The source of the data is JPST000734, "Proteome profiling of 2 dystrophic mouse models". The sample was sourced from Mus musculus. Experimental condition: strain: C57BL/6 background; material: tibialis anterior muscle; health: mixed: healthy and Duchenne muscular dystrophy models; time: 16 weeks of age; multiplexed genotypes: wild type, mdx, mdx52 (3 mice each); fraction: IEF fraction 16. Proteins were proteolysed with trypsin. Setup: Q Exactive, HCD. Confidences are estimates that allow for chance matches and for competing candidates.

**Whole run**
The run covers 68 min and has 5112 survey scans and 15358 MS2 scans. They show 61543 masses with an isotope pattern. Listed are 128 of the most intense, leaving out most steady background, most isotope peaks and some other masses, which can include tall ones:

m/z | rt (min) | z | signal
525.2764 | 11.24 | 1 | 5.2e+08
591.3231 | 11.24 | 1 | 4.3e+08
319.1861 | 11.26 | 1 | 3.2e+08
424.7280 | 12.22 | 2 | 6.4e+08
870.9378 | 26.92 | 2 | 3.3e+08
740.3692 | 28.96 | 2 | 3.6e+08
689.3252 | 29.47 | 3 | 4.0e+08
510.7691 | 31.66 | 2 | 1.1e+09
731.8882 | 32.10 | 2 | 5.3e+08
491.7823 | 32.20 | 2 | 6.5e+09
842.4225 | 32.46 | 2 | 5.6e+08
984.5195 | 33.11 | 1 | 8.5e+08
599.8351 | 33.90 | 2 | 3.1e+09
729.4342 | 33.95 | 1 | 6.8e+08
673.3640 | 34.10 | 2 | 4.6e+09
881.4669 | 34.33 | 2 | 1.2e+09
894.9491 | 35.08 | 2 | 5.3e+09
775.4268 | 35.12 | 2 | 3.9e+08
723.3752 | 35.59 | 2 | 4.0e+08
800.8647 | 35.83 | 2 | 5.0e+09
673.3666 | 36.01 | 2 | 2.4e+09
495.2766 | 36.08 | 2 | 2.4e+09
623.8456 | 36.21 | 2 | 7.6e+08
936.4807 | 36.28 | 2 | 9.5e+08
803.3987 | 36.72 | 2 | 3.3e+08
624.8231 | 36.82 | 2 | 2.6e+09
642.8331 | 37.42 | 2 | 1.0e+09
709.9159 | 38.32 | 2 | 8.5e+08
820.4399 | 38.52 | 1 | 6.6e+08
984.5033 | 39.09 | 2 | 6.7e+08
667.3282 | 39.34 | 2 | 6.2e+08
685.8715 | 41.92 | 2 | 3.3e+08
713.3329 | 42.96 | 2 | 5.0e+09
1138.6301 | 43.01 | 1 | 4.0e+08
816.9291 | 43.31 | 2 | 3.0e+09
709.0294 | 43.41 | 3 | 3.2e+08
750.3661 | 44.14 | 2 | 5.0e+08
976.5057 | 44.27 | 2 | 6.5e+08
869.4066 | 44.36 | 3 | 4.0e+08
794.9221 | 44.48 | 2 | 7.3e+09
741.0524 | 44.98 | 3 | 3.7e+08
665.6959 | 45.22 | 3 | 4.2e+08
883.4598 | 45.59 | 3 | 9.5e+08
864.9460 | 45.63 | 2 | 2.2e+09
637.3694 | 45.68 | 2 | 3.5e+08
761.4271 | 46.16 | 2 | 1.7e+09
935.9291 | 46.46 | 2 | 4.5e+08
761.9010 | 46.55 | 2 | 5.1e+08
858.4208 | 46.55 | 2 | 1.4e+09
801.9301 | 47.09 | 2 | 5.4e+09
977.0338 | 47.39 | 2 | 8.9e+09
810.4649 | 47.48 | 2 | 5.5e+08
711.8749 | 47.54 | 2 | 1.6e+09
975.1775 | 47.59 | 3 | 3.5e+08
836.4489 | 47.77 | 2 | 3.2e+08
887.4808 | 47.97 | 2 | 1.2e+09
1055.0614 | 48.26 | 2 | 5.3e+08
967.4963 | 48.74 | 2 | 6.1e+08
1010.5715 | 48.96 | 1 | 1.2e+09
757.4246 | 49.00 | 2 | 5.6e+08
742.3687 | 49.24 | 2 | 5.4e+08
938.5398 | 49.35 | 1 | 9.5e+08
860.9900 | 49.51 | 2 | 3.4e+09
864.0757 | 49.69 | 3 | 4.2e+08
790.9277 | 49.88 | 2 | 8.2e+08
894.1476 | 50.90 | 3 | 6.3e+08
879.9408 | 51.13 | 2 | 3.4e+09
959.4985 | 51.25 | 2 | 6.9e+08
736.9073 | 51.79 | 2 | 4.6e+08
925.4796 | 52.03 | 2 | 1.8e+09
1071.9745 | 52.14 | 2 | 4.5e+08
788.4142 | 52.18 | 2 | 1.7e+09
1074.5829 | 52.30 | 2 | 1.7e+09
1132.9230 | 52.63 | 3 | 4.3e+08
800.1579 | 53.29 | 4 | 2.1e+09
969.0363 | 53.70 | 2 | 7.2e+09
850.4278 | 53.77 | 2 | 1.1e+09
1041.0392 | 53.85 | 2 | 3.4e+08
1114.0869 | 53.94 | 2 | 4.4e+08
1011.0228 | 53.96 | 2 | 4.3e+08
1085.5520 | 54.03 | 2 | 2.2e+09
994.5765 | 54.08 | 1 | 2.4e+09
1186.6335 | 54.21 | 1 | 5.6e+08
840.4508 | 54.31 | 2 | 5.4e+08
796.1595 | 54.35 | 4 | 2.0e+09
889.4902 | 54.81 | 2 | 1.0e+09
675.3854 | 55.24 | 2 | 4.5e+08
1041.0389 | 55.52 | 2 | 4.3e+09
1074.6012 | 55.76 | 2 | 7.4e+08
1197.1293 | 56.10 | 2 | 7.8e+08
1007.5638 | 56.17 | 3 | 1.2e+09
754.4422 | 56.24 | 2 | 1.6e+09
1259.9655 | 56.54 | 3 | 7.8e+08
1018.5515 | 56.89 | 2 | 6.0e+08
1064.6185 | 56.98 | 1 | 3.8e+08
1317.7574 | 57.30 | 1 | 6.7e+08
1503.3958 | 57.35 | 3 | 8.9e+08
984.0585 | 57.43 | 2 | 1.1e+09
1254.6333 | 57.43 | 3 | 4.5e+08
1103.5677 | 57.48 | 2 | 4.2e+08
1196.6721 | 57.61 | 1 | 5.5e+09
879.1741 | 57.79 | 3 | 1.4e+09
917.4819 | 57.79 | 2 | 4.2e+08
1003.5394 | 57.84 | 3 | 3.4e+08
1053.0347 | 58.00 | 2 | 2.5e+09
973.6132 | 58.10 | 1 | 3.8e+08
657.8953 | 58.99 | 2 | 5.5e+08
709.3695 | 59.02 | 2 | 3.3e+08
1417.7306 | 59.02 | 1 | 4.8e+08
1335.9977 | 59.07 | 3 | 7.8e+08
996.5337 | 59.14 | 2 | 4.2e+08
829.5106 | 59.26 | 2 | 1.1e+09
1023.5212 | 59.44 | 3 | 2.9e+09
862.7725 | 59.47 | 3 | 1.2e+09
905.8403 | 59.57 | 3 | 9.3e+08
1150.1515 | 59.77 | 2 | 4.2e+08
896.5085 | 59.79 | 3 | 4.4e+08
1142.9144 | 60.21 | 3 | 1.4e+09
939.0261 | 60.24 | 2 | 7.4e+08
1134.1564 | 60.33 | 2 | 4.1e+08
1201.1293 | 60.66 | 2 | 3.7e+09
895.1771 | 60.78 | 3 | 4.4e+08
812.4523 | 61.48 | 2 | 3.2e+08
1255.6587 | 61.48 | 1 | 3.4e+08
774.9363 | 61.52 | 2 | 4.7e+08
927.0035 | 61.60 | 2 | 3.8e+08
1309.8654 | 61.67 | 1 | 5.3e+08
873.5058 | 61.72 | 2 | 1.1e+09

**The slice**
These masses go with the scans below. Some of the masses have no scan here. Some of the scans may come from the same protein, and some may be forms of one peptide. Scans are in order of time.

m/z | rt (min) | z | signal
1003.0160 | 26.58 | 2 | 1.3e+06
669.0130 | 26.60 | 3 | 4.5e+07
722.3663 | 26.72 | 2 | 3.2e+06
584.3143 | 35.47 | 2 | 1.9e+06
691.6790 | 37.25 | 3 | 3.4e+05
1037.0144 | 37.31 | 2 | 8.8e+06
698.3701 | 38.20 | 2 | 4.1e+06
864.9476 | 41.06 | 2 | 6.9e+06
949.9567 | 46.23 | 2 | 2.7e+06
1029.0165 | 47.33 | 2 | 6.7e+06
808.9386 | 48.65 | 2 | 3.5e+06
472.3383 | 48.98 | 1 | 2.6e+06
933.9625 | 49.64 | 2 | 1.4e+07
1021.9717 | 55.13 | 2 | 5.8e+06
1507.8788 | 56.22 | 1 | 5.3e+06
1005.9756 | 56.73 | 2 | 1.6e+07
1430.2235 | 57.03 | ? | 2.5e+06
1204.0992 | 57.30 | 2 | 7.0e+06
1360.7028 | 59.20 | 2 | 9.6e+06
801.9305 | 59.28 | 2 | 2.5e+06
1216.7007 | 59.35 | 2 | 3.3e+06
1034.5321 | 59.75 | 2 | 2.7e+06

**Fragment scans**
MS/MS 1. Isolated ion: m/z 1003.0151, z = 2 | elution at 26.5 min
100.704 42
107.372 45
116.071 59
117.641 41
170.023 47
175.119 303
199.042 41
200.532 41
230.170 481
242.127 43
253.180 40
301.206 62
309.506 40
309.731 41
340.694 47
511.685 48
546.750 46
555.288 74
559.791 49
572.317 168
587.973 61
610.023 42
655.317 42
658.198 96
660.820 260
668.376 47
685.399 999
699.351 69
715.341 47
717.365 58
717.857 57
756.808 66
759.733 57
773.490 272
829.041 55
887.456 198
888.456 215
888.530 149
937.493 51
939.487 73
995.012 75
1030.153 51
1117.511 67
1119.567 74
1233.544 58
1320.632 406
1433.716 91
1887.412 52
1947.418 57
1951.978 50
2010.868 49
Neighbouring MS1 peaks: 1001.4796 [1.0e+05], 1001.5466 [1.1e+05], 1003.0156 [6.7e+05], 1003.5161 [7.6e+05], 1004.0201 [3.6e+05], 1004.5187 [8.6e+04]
Ranking:
1. [TMT6plex]-AK[TMT6plex]DDDDSDIPTAQR | 99%
Assignments: y1 (175.119), y5 (572.317), y6 (685.399), y8 (887.456), y10 (1117.511), b1 (301.206), b3 (773.490), b8 (1320.632), b8++ (660.820), b9 (1433.716), b9++ (717.365), y5-NH3 (555.288), y6-NH3 (668.376), intact tag (230.170), y8 M+1 (888.456)

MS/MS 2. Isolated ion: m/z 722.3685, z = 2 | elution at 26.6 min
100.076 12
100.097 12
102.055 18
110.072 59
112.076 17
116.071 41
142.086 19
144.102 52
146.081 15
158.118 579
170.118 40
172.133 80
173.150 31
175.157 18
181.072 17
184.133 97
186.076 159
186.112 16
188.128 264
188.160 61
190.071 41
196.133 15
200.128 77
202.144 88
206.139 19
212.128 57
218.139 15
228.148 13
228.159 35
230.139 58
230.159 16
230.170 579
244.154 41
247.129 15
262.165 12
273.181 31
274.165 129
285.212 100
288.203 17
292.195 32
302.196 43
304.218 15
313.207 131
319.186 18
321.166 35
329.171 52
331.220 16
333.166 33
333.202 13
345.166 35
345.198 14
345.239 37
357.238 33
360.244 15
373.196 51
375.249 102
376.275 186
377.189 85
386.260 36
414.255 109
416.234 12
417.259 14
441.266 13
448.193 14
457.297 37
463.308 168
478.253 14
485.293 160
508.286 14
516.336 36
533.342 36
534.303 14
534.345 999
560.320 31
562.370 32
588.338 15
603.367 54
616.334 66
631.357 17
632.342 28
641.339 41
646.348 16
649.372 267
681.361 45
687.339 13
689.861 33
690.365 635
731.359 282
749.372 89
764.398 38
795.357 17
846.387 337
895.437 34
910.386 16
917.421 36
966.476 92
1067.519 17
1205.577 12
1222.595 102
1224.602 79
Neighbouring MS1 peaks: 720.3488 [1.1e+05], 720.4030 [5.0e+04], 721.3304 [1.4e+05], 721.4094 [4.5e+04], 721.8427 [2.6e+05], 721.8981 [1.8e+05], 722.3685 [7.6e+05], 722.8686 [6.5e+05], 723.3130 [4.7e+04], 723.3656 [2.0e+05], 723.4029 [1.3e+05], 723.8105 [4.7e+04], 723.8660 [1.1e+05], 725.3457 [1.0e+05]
Ranking:
1. [TMT6plex]-M[Oxidation]TAMDN[Deamidated]ASK[TMT6plex] | 99%
Assignments: y1 (376.275), y2 (463.308), y3 (534.345), y4 (649.372), y5 (764.398), y6 (895.437), y7 (966.476), y8 (1067.519), b2 (478.253), b5 (795.357), b6 (910.386), y3-H2O (516.336), y4-H2O (631.357), y4-NH3 (632.342), b2-CH4SO (414.255), b3-CH4SO (485.293), b4-CH4SO (616.334), b5-CH4SO (731.359), b6-CH4SO (846.387), b7-CH4SO (917.421), prec-CH4SO++ (690.365), intact tag (230.170)

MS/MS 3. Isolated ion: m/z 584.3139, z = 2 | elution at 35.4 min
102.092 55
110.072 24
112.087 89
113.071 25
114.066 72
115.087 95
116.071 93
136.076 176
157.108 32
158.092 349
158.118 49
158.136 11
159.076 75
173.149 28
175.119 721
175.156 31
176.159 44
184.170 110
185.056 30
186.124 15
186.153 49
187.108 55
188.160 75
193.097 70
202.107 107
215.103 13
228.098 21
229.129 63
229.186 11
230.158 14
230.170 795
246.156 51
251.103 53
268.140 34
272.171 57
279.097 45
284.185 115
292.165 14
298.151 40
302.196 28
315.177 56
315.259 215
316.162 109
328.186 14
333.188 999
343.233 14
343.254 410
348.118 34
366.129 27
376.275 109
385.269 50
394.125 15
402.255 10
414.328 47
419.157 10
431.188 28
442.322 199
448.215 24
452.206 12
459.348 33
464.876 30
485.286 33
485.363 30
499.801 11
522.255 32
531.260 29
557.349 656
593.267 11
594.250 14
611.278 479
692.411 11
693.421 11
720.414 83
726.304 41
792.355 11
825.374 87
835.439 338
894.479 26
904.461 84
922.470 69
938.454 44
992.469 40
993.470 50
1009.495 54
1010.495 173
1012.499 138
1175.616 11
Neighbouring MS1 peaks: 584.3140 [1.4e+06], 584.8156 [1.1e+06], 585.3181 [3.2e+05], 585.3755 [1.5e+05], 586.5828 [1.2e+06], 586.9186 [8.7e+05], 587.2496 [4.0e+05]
Ranking:
1. [TMT6plex]-LVDYDSAR | 99%
Assignments: y1 (175.119), y2 (246.156), y3 (333.188), y4 (448.215), y5 (611.278), y6 (726.304), y7 (825.374), b1 (343.254), b2 (442.322), b3 (557.349), b4 (720.414), b5 (835.439), b6 (922.470), y1-H2O (157.108), y1-NH3 (158.092), y2-NH3 (229.129), y3-H2O (315.177), y3-NH3 (316.162), y4-NH3 (431.188), y5-H2O (593.267), y5-NH3 (594.250), b6-H2O (904.461), a1 (315.259), a2 (414.328), a6 (894.479), internal-SA (159.076), internal-VD-CO (187.108), internal-VD (215.103), internal-DY-CO (251.103), internal-DY (279.097), internal-YDS-H2O (348.118), internal-YDS (366.129), internal-DYD (394.125), imm. R-NH3 (112.087), imm. Y (136.076), intact tag (230.170)

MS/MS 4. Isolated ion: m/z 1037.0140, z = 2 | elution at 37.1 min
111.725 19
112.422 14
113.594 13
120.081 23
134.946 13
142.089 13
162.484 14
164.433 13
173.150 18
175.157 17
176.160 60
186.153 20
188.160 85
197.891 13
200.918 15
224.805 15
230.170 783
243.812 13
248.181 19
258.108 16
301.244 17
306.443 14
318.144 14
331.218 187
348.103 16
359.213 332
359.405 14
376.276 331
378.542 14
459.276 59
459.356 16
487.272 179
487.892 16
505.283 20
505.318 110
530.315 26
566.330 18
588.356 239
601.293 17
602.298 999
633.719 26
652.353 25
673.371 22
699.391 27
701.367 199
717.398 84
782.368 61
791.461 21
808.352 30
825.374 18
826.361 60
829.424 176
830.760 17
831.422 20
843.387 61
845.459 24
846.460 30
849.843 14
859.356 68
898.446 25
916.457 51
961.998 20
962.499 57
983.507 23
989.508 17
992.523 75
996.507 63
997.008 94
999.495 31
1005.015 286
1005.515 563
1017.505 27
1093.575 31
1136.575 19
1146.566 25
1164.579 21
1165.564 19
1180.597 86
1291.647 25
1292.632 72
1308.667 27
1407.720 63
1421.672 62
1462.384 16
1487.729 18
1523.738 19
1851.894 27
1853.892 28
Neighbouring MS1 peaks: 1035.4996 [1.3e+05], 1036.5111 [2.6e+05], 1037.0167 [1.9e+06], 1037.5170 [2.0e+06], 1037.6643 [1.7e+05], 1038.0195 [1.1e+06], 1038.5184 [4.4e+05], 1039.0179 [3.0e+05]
Ranking:
1. [TMT6plex]-EQDVQSTFQEM[Oxidation]EK[TMT6plex] | 99%
Assignments: y1 (376.276), y2 (505.318), y3 (652.353), b1 (359.213), b2 (487.272), b3 (602.298), b4 (701.367), b5 (829.424), b6 (916.457), b7 (1017.505), b8 (1164.579), b9 (1292.632), b10 (1421.672), y3-CH4SO (588.356), y4-CH4SO (717.398), y5-CH4SO (845.459), y6-CH4SO (992.523), y7-CH4SO (1093.575), y8-CH4SO (1180.597), y9-CH4SO (1308.667), b6-H2O (898.446), b7-H2O (999.495), b8-H2O (1146.566), a1 (331.218), a2 (459.276), a4 (673.371), a7 (989.508), a8 (1136.575), prec-CH4SO++ (1005.015), internal-QE (258.108), imm. F (120.081), intact tag (230.170), prec-CH4SO++ M+1 (1005.515)

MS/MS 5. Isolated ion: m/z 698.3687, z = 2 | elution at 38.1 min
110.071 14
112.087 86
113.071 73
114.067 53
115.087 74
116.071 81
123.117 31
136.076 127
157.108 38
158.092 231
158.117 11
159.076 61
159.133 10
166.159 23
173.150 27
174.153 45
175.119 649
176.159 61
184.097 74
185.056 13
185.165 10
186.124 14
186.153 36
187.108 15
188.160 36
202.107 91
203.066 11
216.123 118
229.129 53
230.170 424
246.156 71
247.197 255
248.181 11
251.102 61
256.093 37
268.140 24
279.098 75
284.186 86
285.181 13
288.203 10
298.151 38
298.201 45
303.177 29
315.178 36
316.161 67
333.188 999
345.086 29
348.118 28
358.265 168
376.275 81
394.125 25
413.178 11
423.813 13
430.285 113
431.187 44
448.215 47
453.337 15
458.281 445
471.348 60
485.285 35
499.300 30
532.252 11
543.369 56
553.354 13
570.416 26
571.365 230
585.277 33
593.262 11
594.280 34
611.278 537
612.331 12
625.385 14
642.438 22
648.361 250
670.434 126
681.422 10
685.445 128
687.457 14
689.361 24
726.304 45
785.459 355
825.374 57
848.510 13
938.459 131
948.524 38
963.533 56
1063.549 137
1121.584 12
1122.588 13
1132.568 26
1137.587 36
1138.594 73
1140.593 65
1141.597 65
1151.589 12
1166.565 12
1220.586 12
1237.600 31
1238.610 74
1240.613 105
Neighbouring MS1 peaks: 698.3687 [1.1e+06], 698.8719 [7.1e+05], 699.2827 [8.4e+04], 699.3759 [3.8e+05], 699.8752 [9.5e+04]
Compared with scan 3, this peptide measures about 228.11 Da heavier. Recurring here: that scan's y1, y2, y3, y4, y5, y6 and y7. Shifted by that mass: that scan's b1 to 571.365 (b2 here), b2 to 670.434 (b3 here), b3 to 785.459 (b4 here), b4 to 948.524 (b5 here), b5 to 1063.549 (b6 here).
Ranking:
1. [TMT6plex]-K[Succinyl]LVDYDSAR | 90%
Assignments: y1 (175.119), y2 (246.156), y3 (333.188), y4 (448.215), y5 (611.278), y6 (726.304), y7 (825.374), y8 (938.459), b1 (458.281), b2 (571.365), b3 (670.434), b4 (785.459), b5 (948.524), b6 (1063.549), y1-H2O (157.108), y1-NH3 (158.092), y2-NH3 (229.129), y3-H2O (315.178), y3-NH3 (316.161), y4-NH3 (431.187), y5-H2O (593.262), b2-H2O (553.354), b7-H2O (1132.568), a1 (430.285), a2 (543.369), a3 (642.438), prec-H2O++ (689.361), internal-SA (159.076), internal-DS-H2O (185.056), internal-DS (203.066), internal-DY-CO (251.102), internal-DY (279.098), internal-DYD (394.125), imm. R-NH3 (112.087), imm. Y (136.076), intact tag (230.170)

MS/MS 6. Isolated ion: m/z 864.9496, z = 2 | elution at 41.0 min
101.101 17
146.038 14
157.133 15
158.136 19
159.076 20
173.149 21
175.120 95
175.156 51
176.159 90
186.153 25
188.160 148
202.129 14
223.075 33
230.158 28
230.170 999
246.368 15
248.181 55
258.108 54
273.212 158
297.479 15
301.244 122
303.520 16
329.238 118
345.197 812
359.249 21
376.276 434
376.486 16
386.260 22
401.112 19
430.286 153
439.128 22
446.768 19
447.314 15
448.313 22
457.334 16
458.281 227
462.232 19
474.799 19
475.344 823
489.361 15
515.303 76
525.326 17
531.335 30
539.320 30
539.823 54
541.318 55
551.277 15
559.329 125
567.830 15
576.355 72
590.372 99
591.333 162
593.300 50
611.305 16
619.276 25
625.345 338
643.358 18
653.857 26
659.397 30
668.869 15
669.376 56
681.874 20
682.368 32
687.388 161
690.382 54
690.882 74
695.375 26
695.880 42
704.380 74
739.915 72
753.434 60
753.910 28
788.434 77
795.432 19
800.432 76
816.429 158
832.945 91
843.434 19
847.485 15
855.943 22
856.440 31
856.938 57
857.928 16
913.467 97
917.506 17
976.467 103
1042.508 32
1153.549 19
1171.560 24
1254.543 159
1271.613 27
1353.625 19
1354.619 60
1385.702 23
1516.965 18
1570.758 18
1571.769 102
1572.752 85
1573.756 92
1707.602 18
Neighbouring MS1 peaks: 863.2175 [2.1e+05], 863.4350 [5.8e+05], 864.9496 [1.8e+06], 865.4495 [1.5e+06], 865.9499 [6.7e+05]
Ranking:
1. [TMT6plex]-DLTQEC[Carbamidomethyl]YDVK[TMT6plex] | 99%
Assignments: y1 (376.276), y2 (475.344), y3 (590.372), y4 (753.434), y5 (913.467), y6 (1042.508), y8 (1271.613), b1 (345.197), b2 (458.281), b3 (559.329), b4 (687.388), b5 (816.429), b6 (976.467), b8 (1254.543), b9 (1353.625), y1-NH3 (359.249), y2-H2O (457.334), y7-NH3 (1153.549), b3-H2O (541.318), b4-H2O (669.376), a2 (430.286), a3 (531.335), a4 (659.397), a5 (788.434), prec-H2O++ (855.943), prec-NH3++ (856.440), internal-QE (258.108), internal-C[Carbamidomethyl]YD (439.128), intact tag (230.170), prec-NH3++ M+1 (856.938)

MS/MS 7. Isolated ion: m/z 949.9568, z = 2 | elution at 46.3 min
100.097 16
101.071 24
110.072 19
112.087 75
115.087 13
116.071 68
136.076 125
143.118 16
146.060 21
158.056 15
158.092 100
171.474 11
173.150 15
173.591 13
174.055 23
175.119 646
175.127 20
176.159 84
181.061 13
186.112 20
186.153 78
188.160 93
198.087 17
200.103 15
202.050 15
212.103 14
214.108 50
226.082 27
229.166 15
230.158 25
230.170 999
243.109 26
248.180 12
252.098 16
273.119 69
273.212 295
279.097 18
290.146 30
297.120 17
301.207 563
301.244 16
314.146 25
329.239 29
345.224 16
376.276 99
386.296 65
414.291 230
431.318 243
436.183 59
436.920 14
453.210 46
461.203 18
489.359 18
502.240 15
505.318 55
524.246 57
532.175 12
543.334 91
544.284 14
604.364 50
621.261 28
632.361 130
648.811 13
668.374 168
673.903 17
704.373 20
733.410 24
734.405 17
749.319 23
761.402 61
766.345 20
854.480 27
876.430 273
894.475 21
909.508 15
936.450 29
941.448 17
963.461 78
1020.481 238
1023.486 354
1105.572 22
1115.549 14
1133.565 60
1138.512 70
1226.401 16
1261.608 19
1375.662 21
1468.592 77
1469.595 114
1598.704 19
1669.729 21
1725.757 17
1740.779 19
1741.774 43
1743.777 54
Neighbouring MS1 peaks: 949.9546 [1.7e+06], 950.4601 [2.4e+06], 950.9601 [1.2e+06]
Ranking:
1. [TMT6plex]-ALW[Dioxidation]EDSGIQNAYDR | 90%
Assignments: y1 (175.119), y2 (290.146), y3 (453.210), y4 (524.246), y6 (766.345), y8 (936.450), y9 (1023.486), y10 (1138.512), y13 (1598.704), b1 (301.207), b2 (414.291), b3 (632.361), b4 (761.402), b5 (876.430), b6 (963.461), b7 (1020.481), b8 (1133.565), b10 (1375.662), y1-NH3 (158.092), y2-NH3 (273.119), y3-NH3 (436.183), y5-NH3 (621.261), y6-NH3 (749.319), y12-NH3 (1468.592), b8-H2O (1115.549), a1 (273.212), a2 (386.296), a3 (604.364), a4 (733.410), a8 (1105.572), prec-NH3++ (941.448), internal-QN (243.109), internal-YD (279.097), internal-QNA (314.146), internal-LW[Dioxidation]E (461.203), imm. Q (101.071), imm. R-NH3 (112.087), imm. Y (136.076), intact tag (230.170), y12-NH3 M+1 (1469.595)

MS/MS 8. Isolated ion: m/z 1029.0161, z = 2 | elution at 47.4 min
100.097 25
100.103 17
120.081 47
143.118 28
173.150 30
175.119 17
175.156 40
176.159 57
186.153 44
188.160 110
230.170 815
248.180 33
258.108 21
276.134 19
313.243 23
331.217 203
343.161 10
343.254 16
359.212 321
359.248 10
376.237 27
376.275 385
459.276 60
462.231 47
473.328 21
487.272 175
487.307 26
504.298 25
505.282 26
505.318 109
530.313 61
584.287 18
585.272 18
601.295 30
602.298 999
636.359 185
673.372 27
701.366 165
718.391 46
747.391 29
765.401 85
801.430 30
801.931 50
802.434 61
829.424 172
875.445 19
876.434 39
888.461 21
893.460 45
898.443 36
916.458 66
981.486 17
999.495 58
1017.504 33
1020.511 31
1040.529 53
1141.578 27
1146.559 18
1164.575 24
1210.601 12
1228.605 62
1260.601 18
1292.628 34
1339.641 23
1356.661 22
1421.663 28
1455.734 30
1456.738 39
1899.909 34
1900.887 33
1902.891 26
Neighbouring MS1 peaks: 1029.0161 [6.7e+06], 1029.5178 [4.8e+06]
Compared with scan 4, the neutral mass is about 16.00 Da lighter. Recurring here: that scan's b5, b6, b7, b8, b9, b10, y1 and y2. Moved by the same mass: scan 4's y3 to 636.359.
Ranking:
1. [TMT6plex]-EQDVQSTFQEMEK[TMT6plex] | 99%
Assignments: y1 (376.275), y2 (505.318), y3 (636.359), y4 (765.401), y5 (893.460), y6 (1040.529), y7 (1141.578), y8 (1228.605), y9 (1356.661), y10 (1455.734), b1 (359.212), b2 (487.272), b3 (602.298), b4 (701.366), b5 (829.424), b6 (916.458), b7 (1017.504), b8 (1164.575), b9 (1292.628), b10 (1421.663), y1-NH3 (359.248), y2-H2O (487.307), y4-H2O (747.391), y5-H2O (875.445), y5-NH3 (876.434), y8-H2O (1210.601), y9-NH3 (1339.641), b3-H2O (584.287), b3-NH3 (585.272), b6-H2O (898.443), b7-H2O (999.495), b8-H2O (1146.559), a1 (331.217), a2 (459.276), a4 (673.372), a5 (801.430), a6 (888.461), prec-NH3++ (1020.511), internal-QE (258.108), internal-FQ (276.134), internal-QDV (343.161), imm. F (120.081), intact tag (230.170), y10 M+1 (1456.738)

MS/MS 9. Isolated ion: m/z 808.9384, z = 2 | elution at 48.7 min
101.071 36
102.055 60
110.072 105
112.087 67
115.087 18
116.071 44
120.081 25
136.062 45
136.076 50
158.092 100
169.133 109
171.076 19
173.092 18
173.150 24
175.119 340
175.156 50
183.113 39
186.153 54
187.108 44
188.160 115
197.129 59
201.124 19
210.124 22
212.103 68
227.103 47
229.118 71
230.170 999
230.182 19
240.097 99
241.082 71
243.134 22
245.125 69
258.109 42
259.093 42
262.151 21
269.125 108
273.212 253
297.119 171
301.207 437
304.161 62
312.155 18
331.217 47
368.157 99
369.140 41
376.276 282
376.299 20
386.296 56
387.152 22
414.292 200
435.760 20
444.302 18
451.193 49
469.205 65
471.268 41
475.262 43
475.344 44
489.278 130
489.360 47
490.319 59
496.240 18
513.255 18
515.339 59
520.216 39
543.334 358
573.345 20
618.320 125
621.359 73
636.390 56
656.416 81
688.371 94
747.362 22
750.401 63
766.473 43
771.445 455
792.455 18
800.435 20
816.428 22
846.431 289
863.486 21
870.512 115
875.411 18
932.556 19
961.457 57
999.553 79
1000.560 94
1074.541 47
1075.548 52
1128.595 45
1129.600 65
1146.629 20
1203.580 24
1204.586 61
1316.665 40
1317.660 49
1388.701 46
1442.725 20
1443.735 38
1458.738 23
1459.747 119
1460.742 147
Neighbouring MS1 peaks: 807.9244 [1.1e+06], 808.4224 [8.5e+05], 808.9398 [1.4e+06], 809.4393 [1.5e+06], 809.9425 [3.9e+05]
Ranking:
1. [TMT6plex]-ALEIDVEEQVSR | 99%
Assignments: y1 (175.119), y2 (262.151), y4 (489.278), y5 (618.320), y6 (747.362), y7 (846.431), y8 (961.457), y9 (1074.541), y10 (1203.580), y11 (1316.665), b1 (301.207), b2 (414.292), b3 (543.334), b4 (656.416), b5 (771.445), b6 (870.512), b7 (999.553), b8 (1128.595), y1-NH3 (158.092), y2-NH3 (245.125), y4-H2O (471.268), a1 (273.212), a2 (386.296), a3 (515.339), internal-VS (187.108), internal-ID-CO (201.124), internal-ID (229.118), internal-EQ-H2O (240.097), internal-EE-H2O (241.082), internal-LE (243.134), internal-EQ (258.109), internal-EE (259.093), internal-EEQ-H2O (369.140), internal-EEQ (387.152), imm. Q (101.071), imm. E (102.055), imm. R-NH3 (112.087), intact tag (230.170), b7 M+1 (1000.560), y9 M+1 (1075.548), y11 M+1 (1317.660)

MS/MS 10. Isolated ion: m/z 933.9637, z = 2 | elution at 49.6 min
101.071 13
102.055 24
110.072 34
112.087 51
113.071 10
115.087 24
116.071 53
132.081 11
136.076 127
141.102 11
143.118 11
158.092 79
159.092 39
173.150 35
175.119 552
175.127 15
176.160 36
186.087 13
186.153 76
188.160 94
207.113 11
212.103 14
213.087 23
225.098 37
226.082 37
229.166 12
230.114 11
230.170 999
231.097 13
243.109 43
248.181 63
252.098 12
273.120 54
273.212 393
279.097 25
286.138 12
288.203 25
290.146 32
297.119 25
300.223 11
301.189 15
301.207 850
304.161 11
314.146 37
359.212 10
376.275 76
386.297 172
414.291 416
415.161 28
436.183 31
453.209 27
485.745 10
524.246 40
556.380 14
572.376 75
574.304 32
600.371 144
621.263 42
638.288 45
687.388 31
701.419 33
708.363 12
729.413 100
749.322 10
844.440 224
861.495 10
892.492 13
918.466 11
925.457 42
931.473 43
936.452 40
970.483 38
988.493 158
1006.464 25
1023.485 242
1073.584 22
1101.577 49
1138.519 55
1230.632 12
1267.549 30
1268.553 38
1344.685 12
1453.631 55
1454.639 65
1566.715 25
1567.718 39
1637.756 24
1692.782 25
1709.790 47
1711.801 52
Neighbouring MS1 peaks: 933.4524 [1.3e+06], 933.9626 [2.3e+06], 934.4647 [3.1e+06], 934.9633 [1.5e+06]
Against scan 7, the neutral mass is about 31.99 Da lighter. Recurring here: scan 7's b2, y1, y2, y3, y4, y8, y9 and y10. Shifted by that mass: that scan's b3 to 600.371, b4 to 729.413, b5 to 844.440, b6 to 931.473, b7 to 988.493.
Ranking:
1. [TMT6plex]-ALWEDSGIQNAYDR | 99%
Assignments: y1 (175.119), y2 (290.146), y3 (453.209), y4 (524.246), y5 (638.288), y8 (936.452), y9 (1023.485), y10 (1138.519), y11 (1267.549), y12 (1453.631), y13 (1566.715), b1 (301.207), b2 (414.291), b3 (600.371), b4 (729.413), b5 (844.440), b6 (931.473), b7 (988.493), b8 (1101.577), y1-NH3 (158.092), y2-NH3 (273.120), y3-NH3 (436.183), y5-NH3 (621.263), y6-NH3 (749.322), y9-NH3 (1006.464), b7-H2O (970.483), a1 (273.212), a2 (386.297), a3 (572.376), a4 (701.419), a8 (1073.584), prec-NH3++ (925.457), internal-NA (186.087), internal-QN (243.109), internal-YD (279.097), internal-QNA (314.146), imm. Q (101.071), imm. E (102.055), imm. R-NH3 (112.087), imm. Y (136.076), imm. W (159.092), intact tag (230.170), y11 M+1 (1268.553), y12 M+1 (1454.639), y13 M+1 (1567.718)

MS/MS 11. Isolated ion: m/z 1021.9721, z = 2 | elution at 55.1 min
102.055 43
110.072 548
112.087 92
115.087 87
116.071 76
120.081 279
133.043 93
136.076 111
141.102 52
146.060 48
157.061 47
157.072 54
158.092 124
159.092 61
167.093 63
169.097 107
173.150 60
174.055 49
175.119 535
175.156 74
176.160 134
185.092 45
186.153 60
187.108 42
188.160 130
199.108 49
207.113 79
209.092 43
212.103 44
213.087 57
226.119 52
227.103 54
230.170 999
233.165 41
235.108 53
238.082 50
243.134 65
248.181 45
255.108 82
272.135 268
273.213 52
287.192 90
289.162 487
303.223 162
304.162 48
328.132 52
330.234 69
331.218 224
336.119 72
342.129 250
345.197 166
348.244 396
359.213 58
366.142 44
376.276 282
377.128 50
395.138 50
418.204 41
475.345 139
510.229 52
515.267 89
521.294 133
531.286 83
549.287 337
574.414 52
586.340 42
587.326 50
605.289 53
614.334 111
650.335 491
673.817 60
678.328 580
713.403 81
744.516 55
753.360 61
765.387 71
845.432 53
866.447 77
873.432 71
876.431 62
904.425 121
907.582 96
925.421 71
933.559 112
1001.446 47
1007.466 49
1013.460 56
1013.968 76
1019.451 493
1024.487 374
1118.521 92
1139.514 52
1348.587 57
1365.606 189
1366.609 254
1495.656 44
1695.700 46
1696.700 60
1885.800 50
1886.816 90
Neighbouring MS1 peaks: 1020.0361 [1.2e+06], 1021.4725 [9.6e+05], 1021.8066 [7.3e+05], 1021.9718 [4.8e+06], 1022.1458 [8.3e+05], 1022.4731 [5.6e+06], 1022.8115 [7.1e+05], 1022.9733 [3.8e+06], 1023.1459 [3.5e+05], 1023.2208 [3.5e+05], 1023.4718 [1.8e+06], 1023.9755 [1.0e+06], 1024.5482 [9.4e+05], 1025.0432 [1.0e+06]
Ranking:
1. [TMT6plex]-TW[Dioxidation]EPEDVC[Carbamidomethyl]SFLENR | 90%
Assignments: y1 (175.119), y2 (289.162), y3 (418.204), y4 (531.286), y6 (765.387), y7 (925.421), y8 (1024.487), y9 (1139.514), b1 (331.218), b2 (549.287), b3 (678.328), b5 (904.425), b6 (1019.451), b7 (1118.521), y1-NH3 (158.092), y2-NH3 (272.135), y8-NH3 (1007.466), y11-NH3 (1348.587), y13-NH3 (1695.700), b6-H2O (1001.446), a1 (303.223), a2 (521.294), a3 (650.335), a5 (876.431), prec-NH3++ (1013.460), internal-EP-CO (199.108), internal-SF-CO (207.113), internal-EP-H2O (209.092), internal-EP (227.103), internal-SF (235.108), internal-LE (243.134), internal-PED (342.129), internal-C[Carbamidomethyl]SF-H2O (377.128), internal-C[Carbamidomethyl]SF (395.138), imm. E (102.055), imm. R-NH3 (112.087), imm. F (120.081), imm. C(cam) (133.043), imm. W (159.092), intact tag (230.170), prec-NH3++ M+1 (1013.968), y13-NH3 M+1 (1696.700)

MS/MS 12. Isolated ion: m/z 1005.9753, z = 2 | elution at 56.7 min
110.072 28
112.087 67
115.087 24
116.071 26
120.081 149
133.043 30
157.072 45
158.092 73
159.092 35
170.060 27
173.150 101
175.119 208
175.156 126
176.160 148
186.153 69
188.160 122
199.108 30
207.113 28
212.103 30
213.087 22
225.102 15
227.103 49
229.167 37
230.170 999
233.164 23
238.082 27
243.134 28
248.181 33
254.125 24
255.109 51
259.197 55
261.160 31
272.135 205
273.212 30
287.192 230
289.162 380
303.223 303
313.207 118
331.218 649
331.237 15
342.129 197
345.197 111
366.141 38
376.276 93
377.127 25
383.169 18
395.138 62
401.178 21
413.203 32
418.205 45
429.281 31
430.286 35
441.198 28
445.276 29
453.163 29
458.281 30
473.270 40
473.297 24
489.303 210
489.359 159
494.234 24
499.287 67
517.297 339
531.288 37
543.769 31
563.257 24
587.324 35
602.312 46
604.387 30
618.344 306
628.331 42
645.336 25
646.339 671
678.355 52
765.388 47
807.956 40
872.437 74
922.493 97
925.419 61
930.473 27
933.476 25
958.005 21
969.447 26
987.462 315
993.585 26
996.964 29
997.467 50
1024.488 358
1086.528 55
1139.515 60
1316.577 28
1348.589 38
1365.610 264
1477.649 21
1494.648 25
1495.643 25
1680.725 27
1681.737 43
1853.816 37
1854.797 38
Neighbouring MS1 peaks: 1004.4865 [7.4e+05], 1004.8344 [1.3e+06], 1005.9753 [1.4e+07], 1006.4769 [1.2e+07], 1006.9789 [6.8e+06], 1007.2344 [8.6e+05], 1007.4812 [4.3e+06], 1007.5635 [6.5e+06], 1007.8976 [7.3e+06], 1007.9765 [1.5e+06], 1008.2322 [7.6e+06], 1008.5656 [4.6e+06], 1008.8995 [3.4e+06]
Against scan 11, this peptide measures about 31.99 Da lighter. Recurring here: that scan's y1, y2, y3, y4, y6, y7, y8 and y9. Moved by the same mass: that scan's b2 to 517.297, b3 to 646.339, b5 to 872.437, b6 to 987.462, b7 to 1086.528.
Ranking:
1. [TMT6plex]-TWEPEDVC[Carbamidomethyl]SFLENR | 99%
Assignments: y1 (175.119), y2 (289.162), y3 (418.205), y4 (531.288), y5 (678.355), y6 (765.388), y7 (925.419), y8 (1024.488), y9 (1139.515), y11 (1365.610), y12 (1494.648), y13 (1680.725), b1 (331.218), b2 (517.297), b3 (646.339), b5 (872.437), b6 (987.462), b7 (1086.528), y1-NH3 (158.092), y2-NH3 (272.135), y3-NH3 (401.178), y11-NH3 (1348.589), b2-H2O (499.287), b3-H2O (628.331), b6-H2O (969.447), a1 (303.223), a2 (489.303), a3 (618.344), prec-H2O++ (996.964), prec-NH3++ (997.467), internal-EP-CO (199.108), internal-EP (227.103), internal-FL-CO (233.164), internal-LE (243.134), internal-FL (261.160), internal-PED (342.129), internal-C[Carbamidomethyl]SF-H2O (377.127), internal-C[Carbamidomethyl]SF (395.138), internal-PEDV (441.198), imm. R-NH3 (112.087), imm. F (120.081), imm. C(cam) (133.043), imm. W (159.092), intact tag (230.170), y12 M+1 (1495.643), y13 M+1 (1681.737)

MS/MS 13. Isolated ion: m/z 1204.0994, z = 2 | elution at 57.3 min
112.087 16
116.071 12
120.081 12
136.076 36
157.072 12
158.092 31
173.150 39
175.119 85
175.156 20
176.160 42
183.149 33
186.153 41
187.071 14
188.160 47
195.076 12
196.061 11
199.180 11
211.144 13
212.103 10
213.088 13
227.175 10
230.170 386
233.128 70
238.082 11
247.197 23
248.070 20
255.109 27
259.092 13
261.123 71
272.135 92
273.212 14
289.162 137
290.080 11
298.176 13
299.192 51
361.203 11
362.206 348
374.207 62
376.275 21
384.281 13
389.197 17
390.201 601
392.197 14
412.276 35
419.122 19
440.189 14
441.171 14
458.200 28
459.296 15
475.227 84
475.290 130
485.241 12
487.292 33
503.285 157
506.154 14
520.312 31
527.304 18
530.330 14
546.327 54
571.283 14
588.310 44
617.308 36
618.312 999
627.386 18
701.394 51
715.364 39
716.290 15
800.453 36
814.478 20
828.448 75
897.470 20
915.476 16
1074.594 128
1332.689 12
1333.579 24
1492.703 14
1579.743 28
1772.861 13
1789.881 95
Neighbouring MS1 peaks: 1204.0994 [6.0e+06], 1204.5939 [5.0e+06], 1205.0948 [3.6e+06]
Ranking:
1. [TMT6plex]-C[Carbamidomethyl]IDPISC[Carbamidomethyl]EEPYLLIGENR | 99%
Assignments: y1 (175.119), y2 (289.162), y4 (475.227), y5 (588.310), y6 (701.394), y7 (814.478), y9 (1074.594), y11 (1332.689), y12 (1492.703), y13 (1579.743), y15 (1789.881), b1 (390.201), b2 (503.285), b3 (618.312), b4 (715.364), b5 (828.448), b6 (915.476), y1-NH3 (158.092), y2-NH3 (272.135), y4-NH3 (458.200), y5-NH3 (571.283), y15-NH3 (1772.861), b6-H2O (897.470), a1 (362.206), a2 (475.290), a5 (800.453), internal-PI-CO (183.149), internal-GE (187.071), internal-LL-CO (199.180), internal-PI (211.144), internal-DP (213.088), internal-LL (227.175), internal-PY-CO (233.128), internal-SC[Carbamidomethyl] (248.070), internal-EE (259.092), internal-PY (261.123), internal-C[Carbamidomethyl]E (290.080), internal-PIS (298.176), internal-PYL (374.207), internal-C[Carbamidomethyl]EE (419.122), internal-PYLL (487.292), internal-SC[Carbamidomethyl]EE (506.154), internal-PISC[Carbamidomethyl]EE (716.290), imm. R-NH3 (112.087), imm. Y (136.076), intact tag (230.170)

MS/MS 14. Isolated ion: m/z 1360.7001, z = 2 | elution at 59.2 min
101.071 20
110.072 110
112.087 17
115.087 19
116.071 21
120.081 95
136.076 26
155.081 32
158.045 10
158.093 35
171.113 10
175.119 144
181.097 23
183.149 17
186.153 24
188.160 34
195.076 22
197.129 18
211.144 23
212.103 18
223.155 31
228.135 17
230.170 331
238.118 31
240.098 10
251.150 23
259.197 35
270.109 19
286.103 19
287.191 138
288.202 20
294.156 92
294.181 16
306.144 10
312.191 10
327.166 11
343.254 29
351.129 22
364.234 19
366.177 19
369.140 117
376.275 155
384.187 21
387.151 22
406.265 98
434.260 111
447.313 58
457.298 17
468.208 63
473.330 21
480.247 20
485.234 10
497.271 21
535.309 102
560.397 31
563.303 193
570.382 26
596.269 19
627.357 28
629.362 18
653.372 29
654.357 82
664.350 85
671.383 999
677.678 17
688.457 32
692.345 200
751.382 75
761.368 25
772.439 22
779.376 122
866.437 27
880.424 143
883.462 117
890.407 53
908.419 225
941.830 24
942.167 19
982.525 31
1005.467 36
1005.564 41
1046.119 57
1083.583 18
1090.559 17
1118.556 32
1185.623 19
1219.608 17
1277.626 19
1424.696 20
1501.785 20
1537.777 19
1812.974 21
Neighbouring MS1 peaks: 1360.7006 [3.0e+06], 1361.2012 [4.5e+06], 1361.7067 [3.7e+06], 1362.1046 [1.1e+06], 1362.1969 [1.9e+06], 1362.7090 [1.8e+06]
Ranking:
1. [TMT6plex]-GFEESEPLTGFLTTVPDGPTQLR | 98%
Assignments: y1 (175.119), y2 (288.202), y6 (671.383), y8 (883.462), y9 (982.525), y10 (1083.583), y17 (1812.974), b1 (287.191), b2 (434.260), b3 (563.303), b4 (692.345), b5 (779.376), b6 (908.419), b7 (1005.467), b8 (1118.556), b9 (1219.608), y1-NH3 (158.093), y6-H2O (653.372), y6-NH3 (654.357), y8-NH3 (866.437), b5-H2O (761.368), b6-H2O (890.407), a1 (259.197), a2 (406.265), a3 (535.309), a4 (664.350), a5 (751.382), a6 (880.424), a8 (1090.559), internal-GP (155.081), internal-PL-CO (183.149), internal-VP (197.129), internal-PL (211.144), internal-PDG (270.109), internal-PLT-H2O (294.181), internal-TGF (306.144), internal-PLT (312.191), internal-PTQ (327.166), internal-GPTQ (384.187), internal-PDGPT (468.208), internal-PDGPTQ (596.269), internal-PLTGFL (629.362), imm. Q (101.071), imm. R-NH3 (112.087), imm. F (120.081), intact tag (230.170)

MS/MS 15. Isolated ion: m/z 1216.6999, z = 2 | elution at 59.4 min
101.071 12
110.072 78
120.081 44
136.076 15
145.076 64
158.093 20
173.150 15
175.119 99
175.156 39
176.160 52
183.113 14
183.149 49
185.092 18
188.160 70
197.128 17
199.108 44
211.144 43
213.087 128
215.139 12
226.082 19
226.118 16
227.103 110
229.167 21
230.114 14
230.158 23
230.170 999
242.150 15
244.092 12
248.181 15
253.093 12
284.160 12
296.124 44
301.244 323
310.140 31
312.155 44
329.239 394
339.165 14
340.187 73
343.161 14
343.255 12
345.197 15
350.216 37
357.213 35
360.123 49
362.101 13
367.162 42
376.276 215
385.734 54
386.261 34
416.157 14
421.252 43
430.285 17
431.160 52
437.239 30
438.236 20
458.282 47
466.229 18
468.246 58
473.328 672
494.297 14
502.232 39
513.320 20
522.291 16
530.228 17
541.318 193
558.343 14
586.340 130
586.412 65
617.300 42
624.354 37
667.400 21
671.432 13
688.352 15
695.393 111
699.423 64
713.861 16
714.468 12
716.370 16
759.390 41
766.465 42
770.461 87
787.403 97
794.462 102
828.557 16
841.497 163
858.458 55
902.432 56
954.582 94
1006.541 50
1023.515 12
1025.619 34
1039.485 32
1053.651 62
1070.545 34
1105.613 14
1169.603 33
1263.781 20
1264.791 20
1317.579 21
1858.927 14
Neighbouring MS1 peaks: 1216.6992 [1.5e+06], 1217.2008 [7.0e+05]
Ranking:
1. [TMT6plex]-VPDM[Oxidation]AVPDVPLPELQLPK[TMT6plex] | 99%
Assignments: y1 (376.276), y2 (473.328), y3 (586.412), y4 (714.468), y7 (1053.651), y9 (1263.781), b1 (329.239), b3 (541.318), b4 (688.352), b5 (759.390), b6 (858.458), b8 (1070.545), b9 (1169.603), b4-CH4SO (624.354), b5-CH4SO (695.393), b6-CH4SO (794.462), b8-CH4SO (1006.541), b9-CH4SO (1105.613), a1 (301.244), a3 (513.320), internal-VPD (312.155), internal-LPE (340.187), internal-PDM[Oxidation] (360.123), internal-PDM[Oxidation]A (431.160), internal-PLPE (437.239), internal-PELQ (468.246), internal-PDVPL (522.291), internal-PDM[Oxidation]AV (530.228), imm. Q (101.071), intact tag (230.170), y9 M+1 (1264.791)

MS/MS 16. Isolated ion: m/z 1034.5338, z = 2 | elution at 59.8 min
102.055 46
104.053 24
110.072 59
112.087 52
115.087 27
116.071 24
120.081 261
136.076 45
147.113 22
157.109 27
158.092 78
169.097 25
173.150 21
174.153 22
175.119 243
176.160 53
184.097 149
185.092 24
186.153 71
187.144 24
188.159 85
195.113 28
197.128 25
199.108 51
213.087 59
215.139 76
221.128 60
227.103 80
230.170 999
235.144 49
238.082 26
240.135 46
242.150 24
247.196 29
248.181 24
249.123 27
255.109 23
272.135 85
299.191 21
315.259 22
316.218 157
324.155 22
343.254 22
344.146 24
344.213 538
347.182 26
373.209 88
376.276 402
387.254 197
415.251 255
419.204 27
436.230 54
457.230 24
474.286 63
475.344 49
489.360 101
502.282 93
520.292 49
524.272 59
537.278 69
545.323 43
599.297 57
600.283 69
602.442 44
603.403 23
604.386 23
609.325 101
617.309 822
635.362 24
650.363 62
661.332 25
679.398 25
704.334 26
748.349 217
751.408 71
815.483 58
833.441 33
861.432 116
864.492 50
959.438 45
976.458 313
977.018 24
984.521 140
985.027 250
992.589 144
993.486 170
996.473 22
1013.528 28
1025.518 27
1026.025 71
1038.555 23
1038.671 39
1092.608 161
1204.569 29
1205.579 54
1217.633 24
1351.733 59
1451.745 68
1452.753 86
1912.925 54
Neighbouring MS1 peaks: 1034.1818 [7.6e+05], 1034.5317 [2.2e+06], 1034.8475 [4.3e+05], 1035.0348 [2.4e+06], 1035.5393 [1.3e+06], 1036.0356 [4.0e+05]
Ranking:
1. [TMT6plex]-NASDMIDK[Succinyl]LTLTFNR | 90%
Assignments: y1 (175.119), y3 (436.230), y4 (537.278), y5 (650.363), y6 (751.408), y7 (864.492), y8 (1092.608), y11 (1451.745), b1 (344.213), b2 (415.251), b3 (502.282), b4 (617.309), b5 (748.349), b6 (861.432), b7 (976.458), b8 (1204.569), y1-H2O (157.109), y1-NH3 (158.092), y2-NH3 (272.135), y3-NH3 (419.204), b4-H2O (599.297), b4-NH3 (600.283), b7-NH3 (959.438), a1 (316.218), a2 (387.254), a3 (474.286), a6 (833.441), prec-H2O++ (1025.518), prec-NH3++ (1026.025), internal-LT-CO (187.144), internal-LT-H2O (197.128), internal-LT (215.139), internal-TF-CO (221.128), internal-TF (249.123), internal-DK[Succinyl] (344.146), internal-IDK[Succinyl] (457.230), imm. M (104.053), imm. R-NH3 (112.087), imm. F (120.081), intact tag (230.170), y11 M+1 (1452.753)

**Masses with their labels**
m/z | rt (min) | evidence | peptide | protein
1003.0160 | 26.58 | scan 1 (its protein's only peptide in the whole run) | [TMT6plex]-AK[TMT6plex]DDDDSDIPTAQR | Spag9 (rests on one peptide)
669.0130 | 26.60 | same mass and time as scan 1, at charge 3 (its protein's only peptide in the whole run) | [TMT6plex]-AK[TMT6plex]DDDDSDIPTAQR | Spag9 (rests on one peptide)
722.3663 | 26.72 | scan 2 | [TMT6plex]-M[Oxidation]TAMDN[Deamidated]ASK[TMT6plex] | Atp5f1c
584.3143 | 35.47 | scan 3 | [TMT6plex]-LVDYDSAR | Bin1 (or a close relative)
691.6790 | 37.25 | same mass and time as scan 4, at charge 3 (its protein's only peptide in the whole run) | [TMT6plex]-EQDVQSTFQEM[Oxidation]EK[TMT6plex] | Cbr4 (rests on one peptide)
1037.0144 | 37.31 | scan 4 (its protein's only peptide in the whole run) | [TMT6plex]-EQDVQSTFQEM[Oxidation]EK[TMT6plex] | Cbr4 (rests on one peptide)
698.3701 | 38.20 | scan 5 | [TMT6plex]-K[Succinyl]LVDYDSAR | Bin1 (or a close relative)
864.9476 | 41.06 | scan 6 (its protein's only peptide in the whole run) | [TMT6plex]-DLTQEC[Carbamidomethyl]YDVK[TMT6plex] | Scara3 (rests on one peptide)
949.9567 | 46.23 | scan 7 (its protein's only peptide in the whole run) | [TMT6plex]-ALW[Dioxidation]EDSGIQNAYDR | Gna13 (rests on one peptide)
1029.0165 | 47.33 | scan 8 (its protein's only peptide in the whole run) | [TMT6plex]-EQDVQSTFQEMEK[TMT6plex] | Cbr4 (rests on one peptide)
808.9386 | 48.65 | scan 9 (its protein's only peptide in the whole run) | [TMT6plex]-ALEIDVEEQVSR | Akap9 (rests on one peptide)
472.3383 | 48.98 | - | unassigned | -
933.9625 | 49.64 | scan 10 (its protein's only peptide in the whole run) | [TMT6plex]-ALWEDSGIQNAYDR | Gna13 (rests on one peptide)
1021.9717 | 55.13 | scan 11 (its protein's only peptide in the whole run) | [TMT6plex]-TW[Dioxidation]EPEDVC[Carbamidomethyl]SFLENR | Samhd1 (rests on one peptide)
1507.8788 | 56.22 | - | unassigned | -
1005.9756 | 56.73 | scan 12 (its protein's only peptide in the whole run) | [TMT6plex]-TWEPEDVC[Carbamidomethyl]SFLENR | Samhd1 (rests on one peptide)
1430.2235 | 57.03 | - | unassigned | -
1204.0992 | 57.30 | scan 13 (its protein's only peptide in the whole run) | [TMT6plex]-C[Carbamidomethyl]IDPISC[Carbamidomethyl]EEPYLLIGENR | Fbln5 (rests on one peptide)
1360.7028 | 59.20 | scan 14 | [TMT6plex]-GFEESEPLTGFLTTVPDGPTQLR | Tnxb
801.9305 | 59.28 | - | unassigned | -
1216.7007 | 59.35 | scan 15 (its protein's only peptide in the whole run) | [TMT6plex]-VPDM[Oxidation]AVPDVPLPELQLPK[TMT6plex] | Prx (rests on one peptide)
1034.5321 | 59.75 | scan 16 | [TMT6plex]-NASDMIDK[Succinyl]LTLTFNR | Atp5f1c

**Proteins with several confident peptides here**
- Scans 2 and 16: 2 peptides of ATP synthase F(1) complex subunit gamma, mitochondrial (Atp5f1c, Q91VR2). These scans cover residues 254-277 of its 298 residues.
- Scans 3 and 5: 2 peptides of Myc box-dependent-interacting protein 1 (Bin1, O08539). These scans cover residues 146-154 of its 588 residues. Each could also come from a close relative.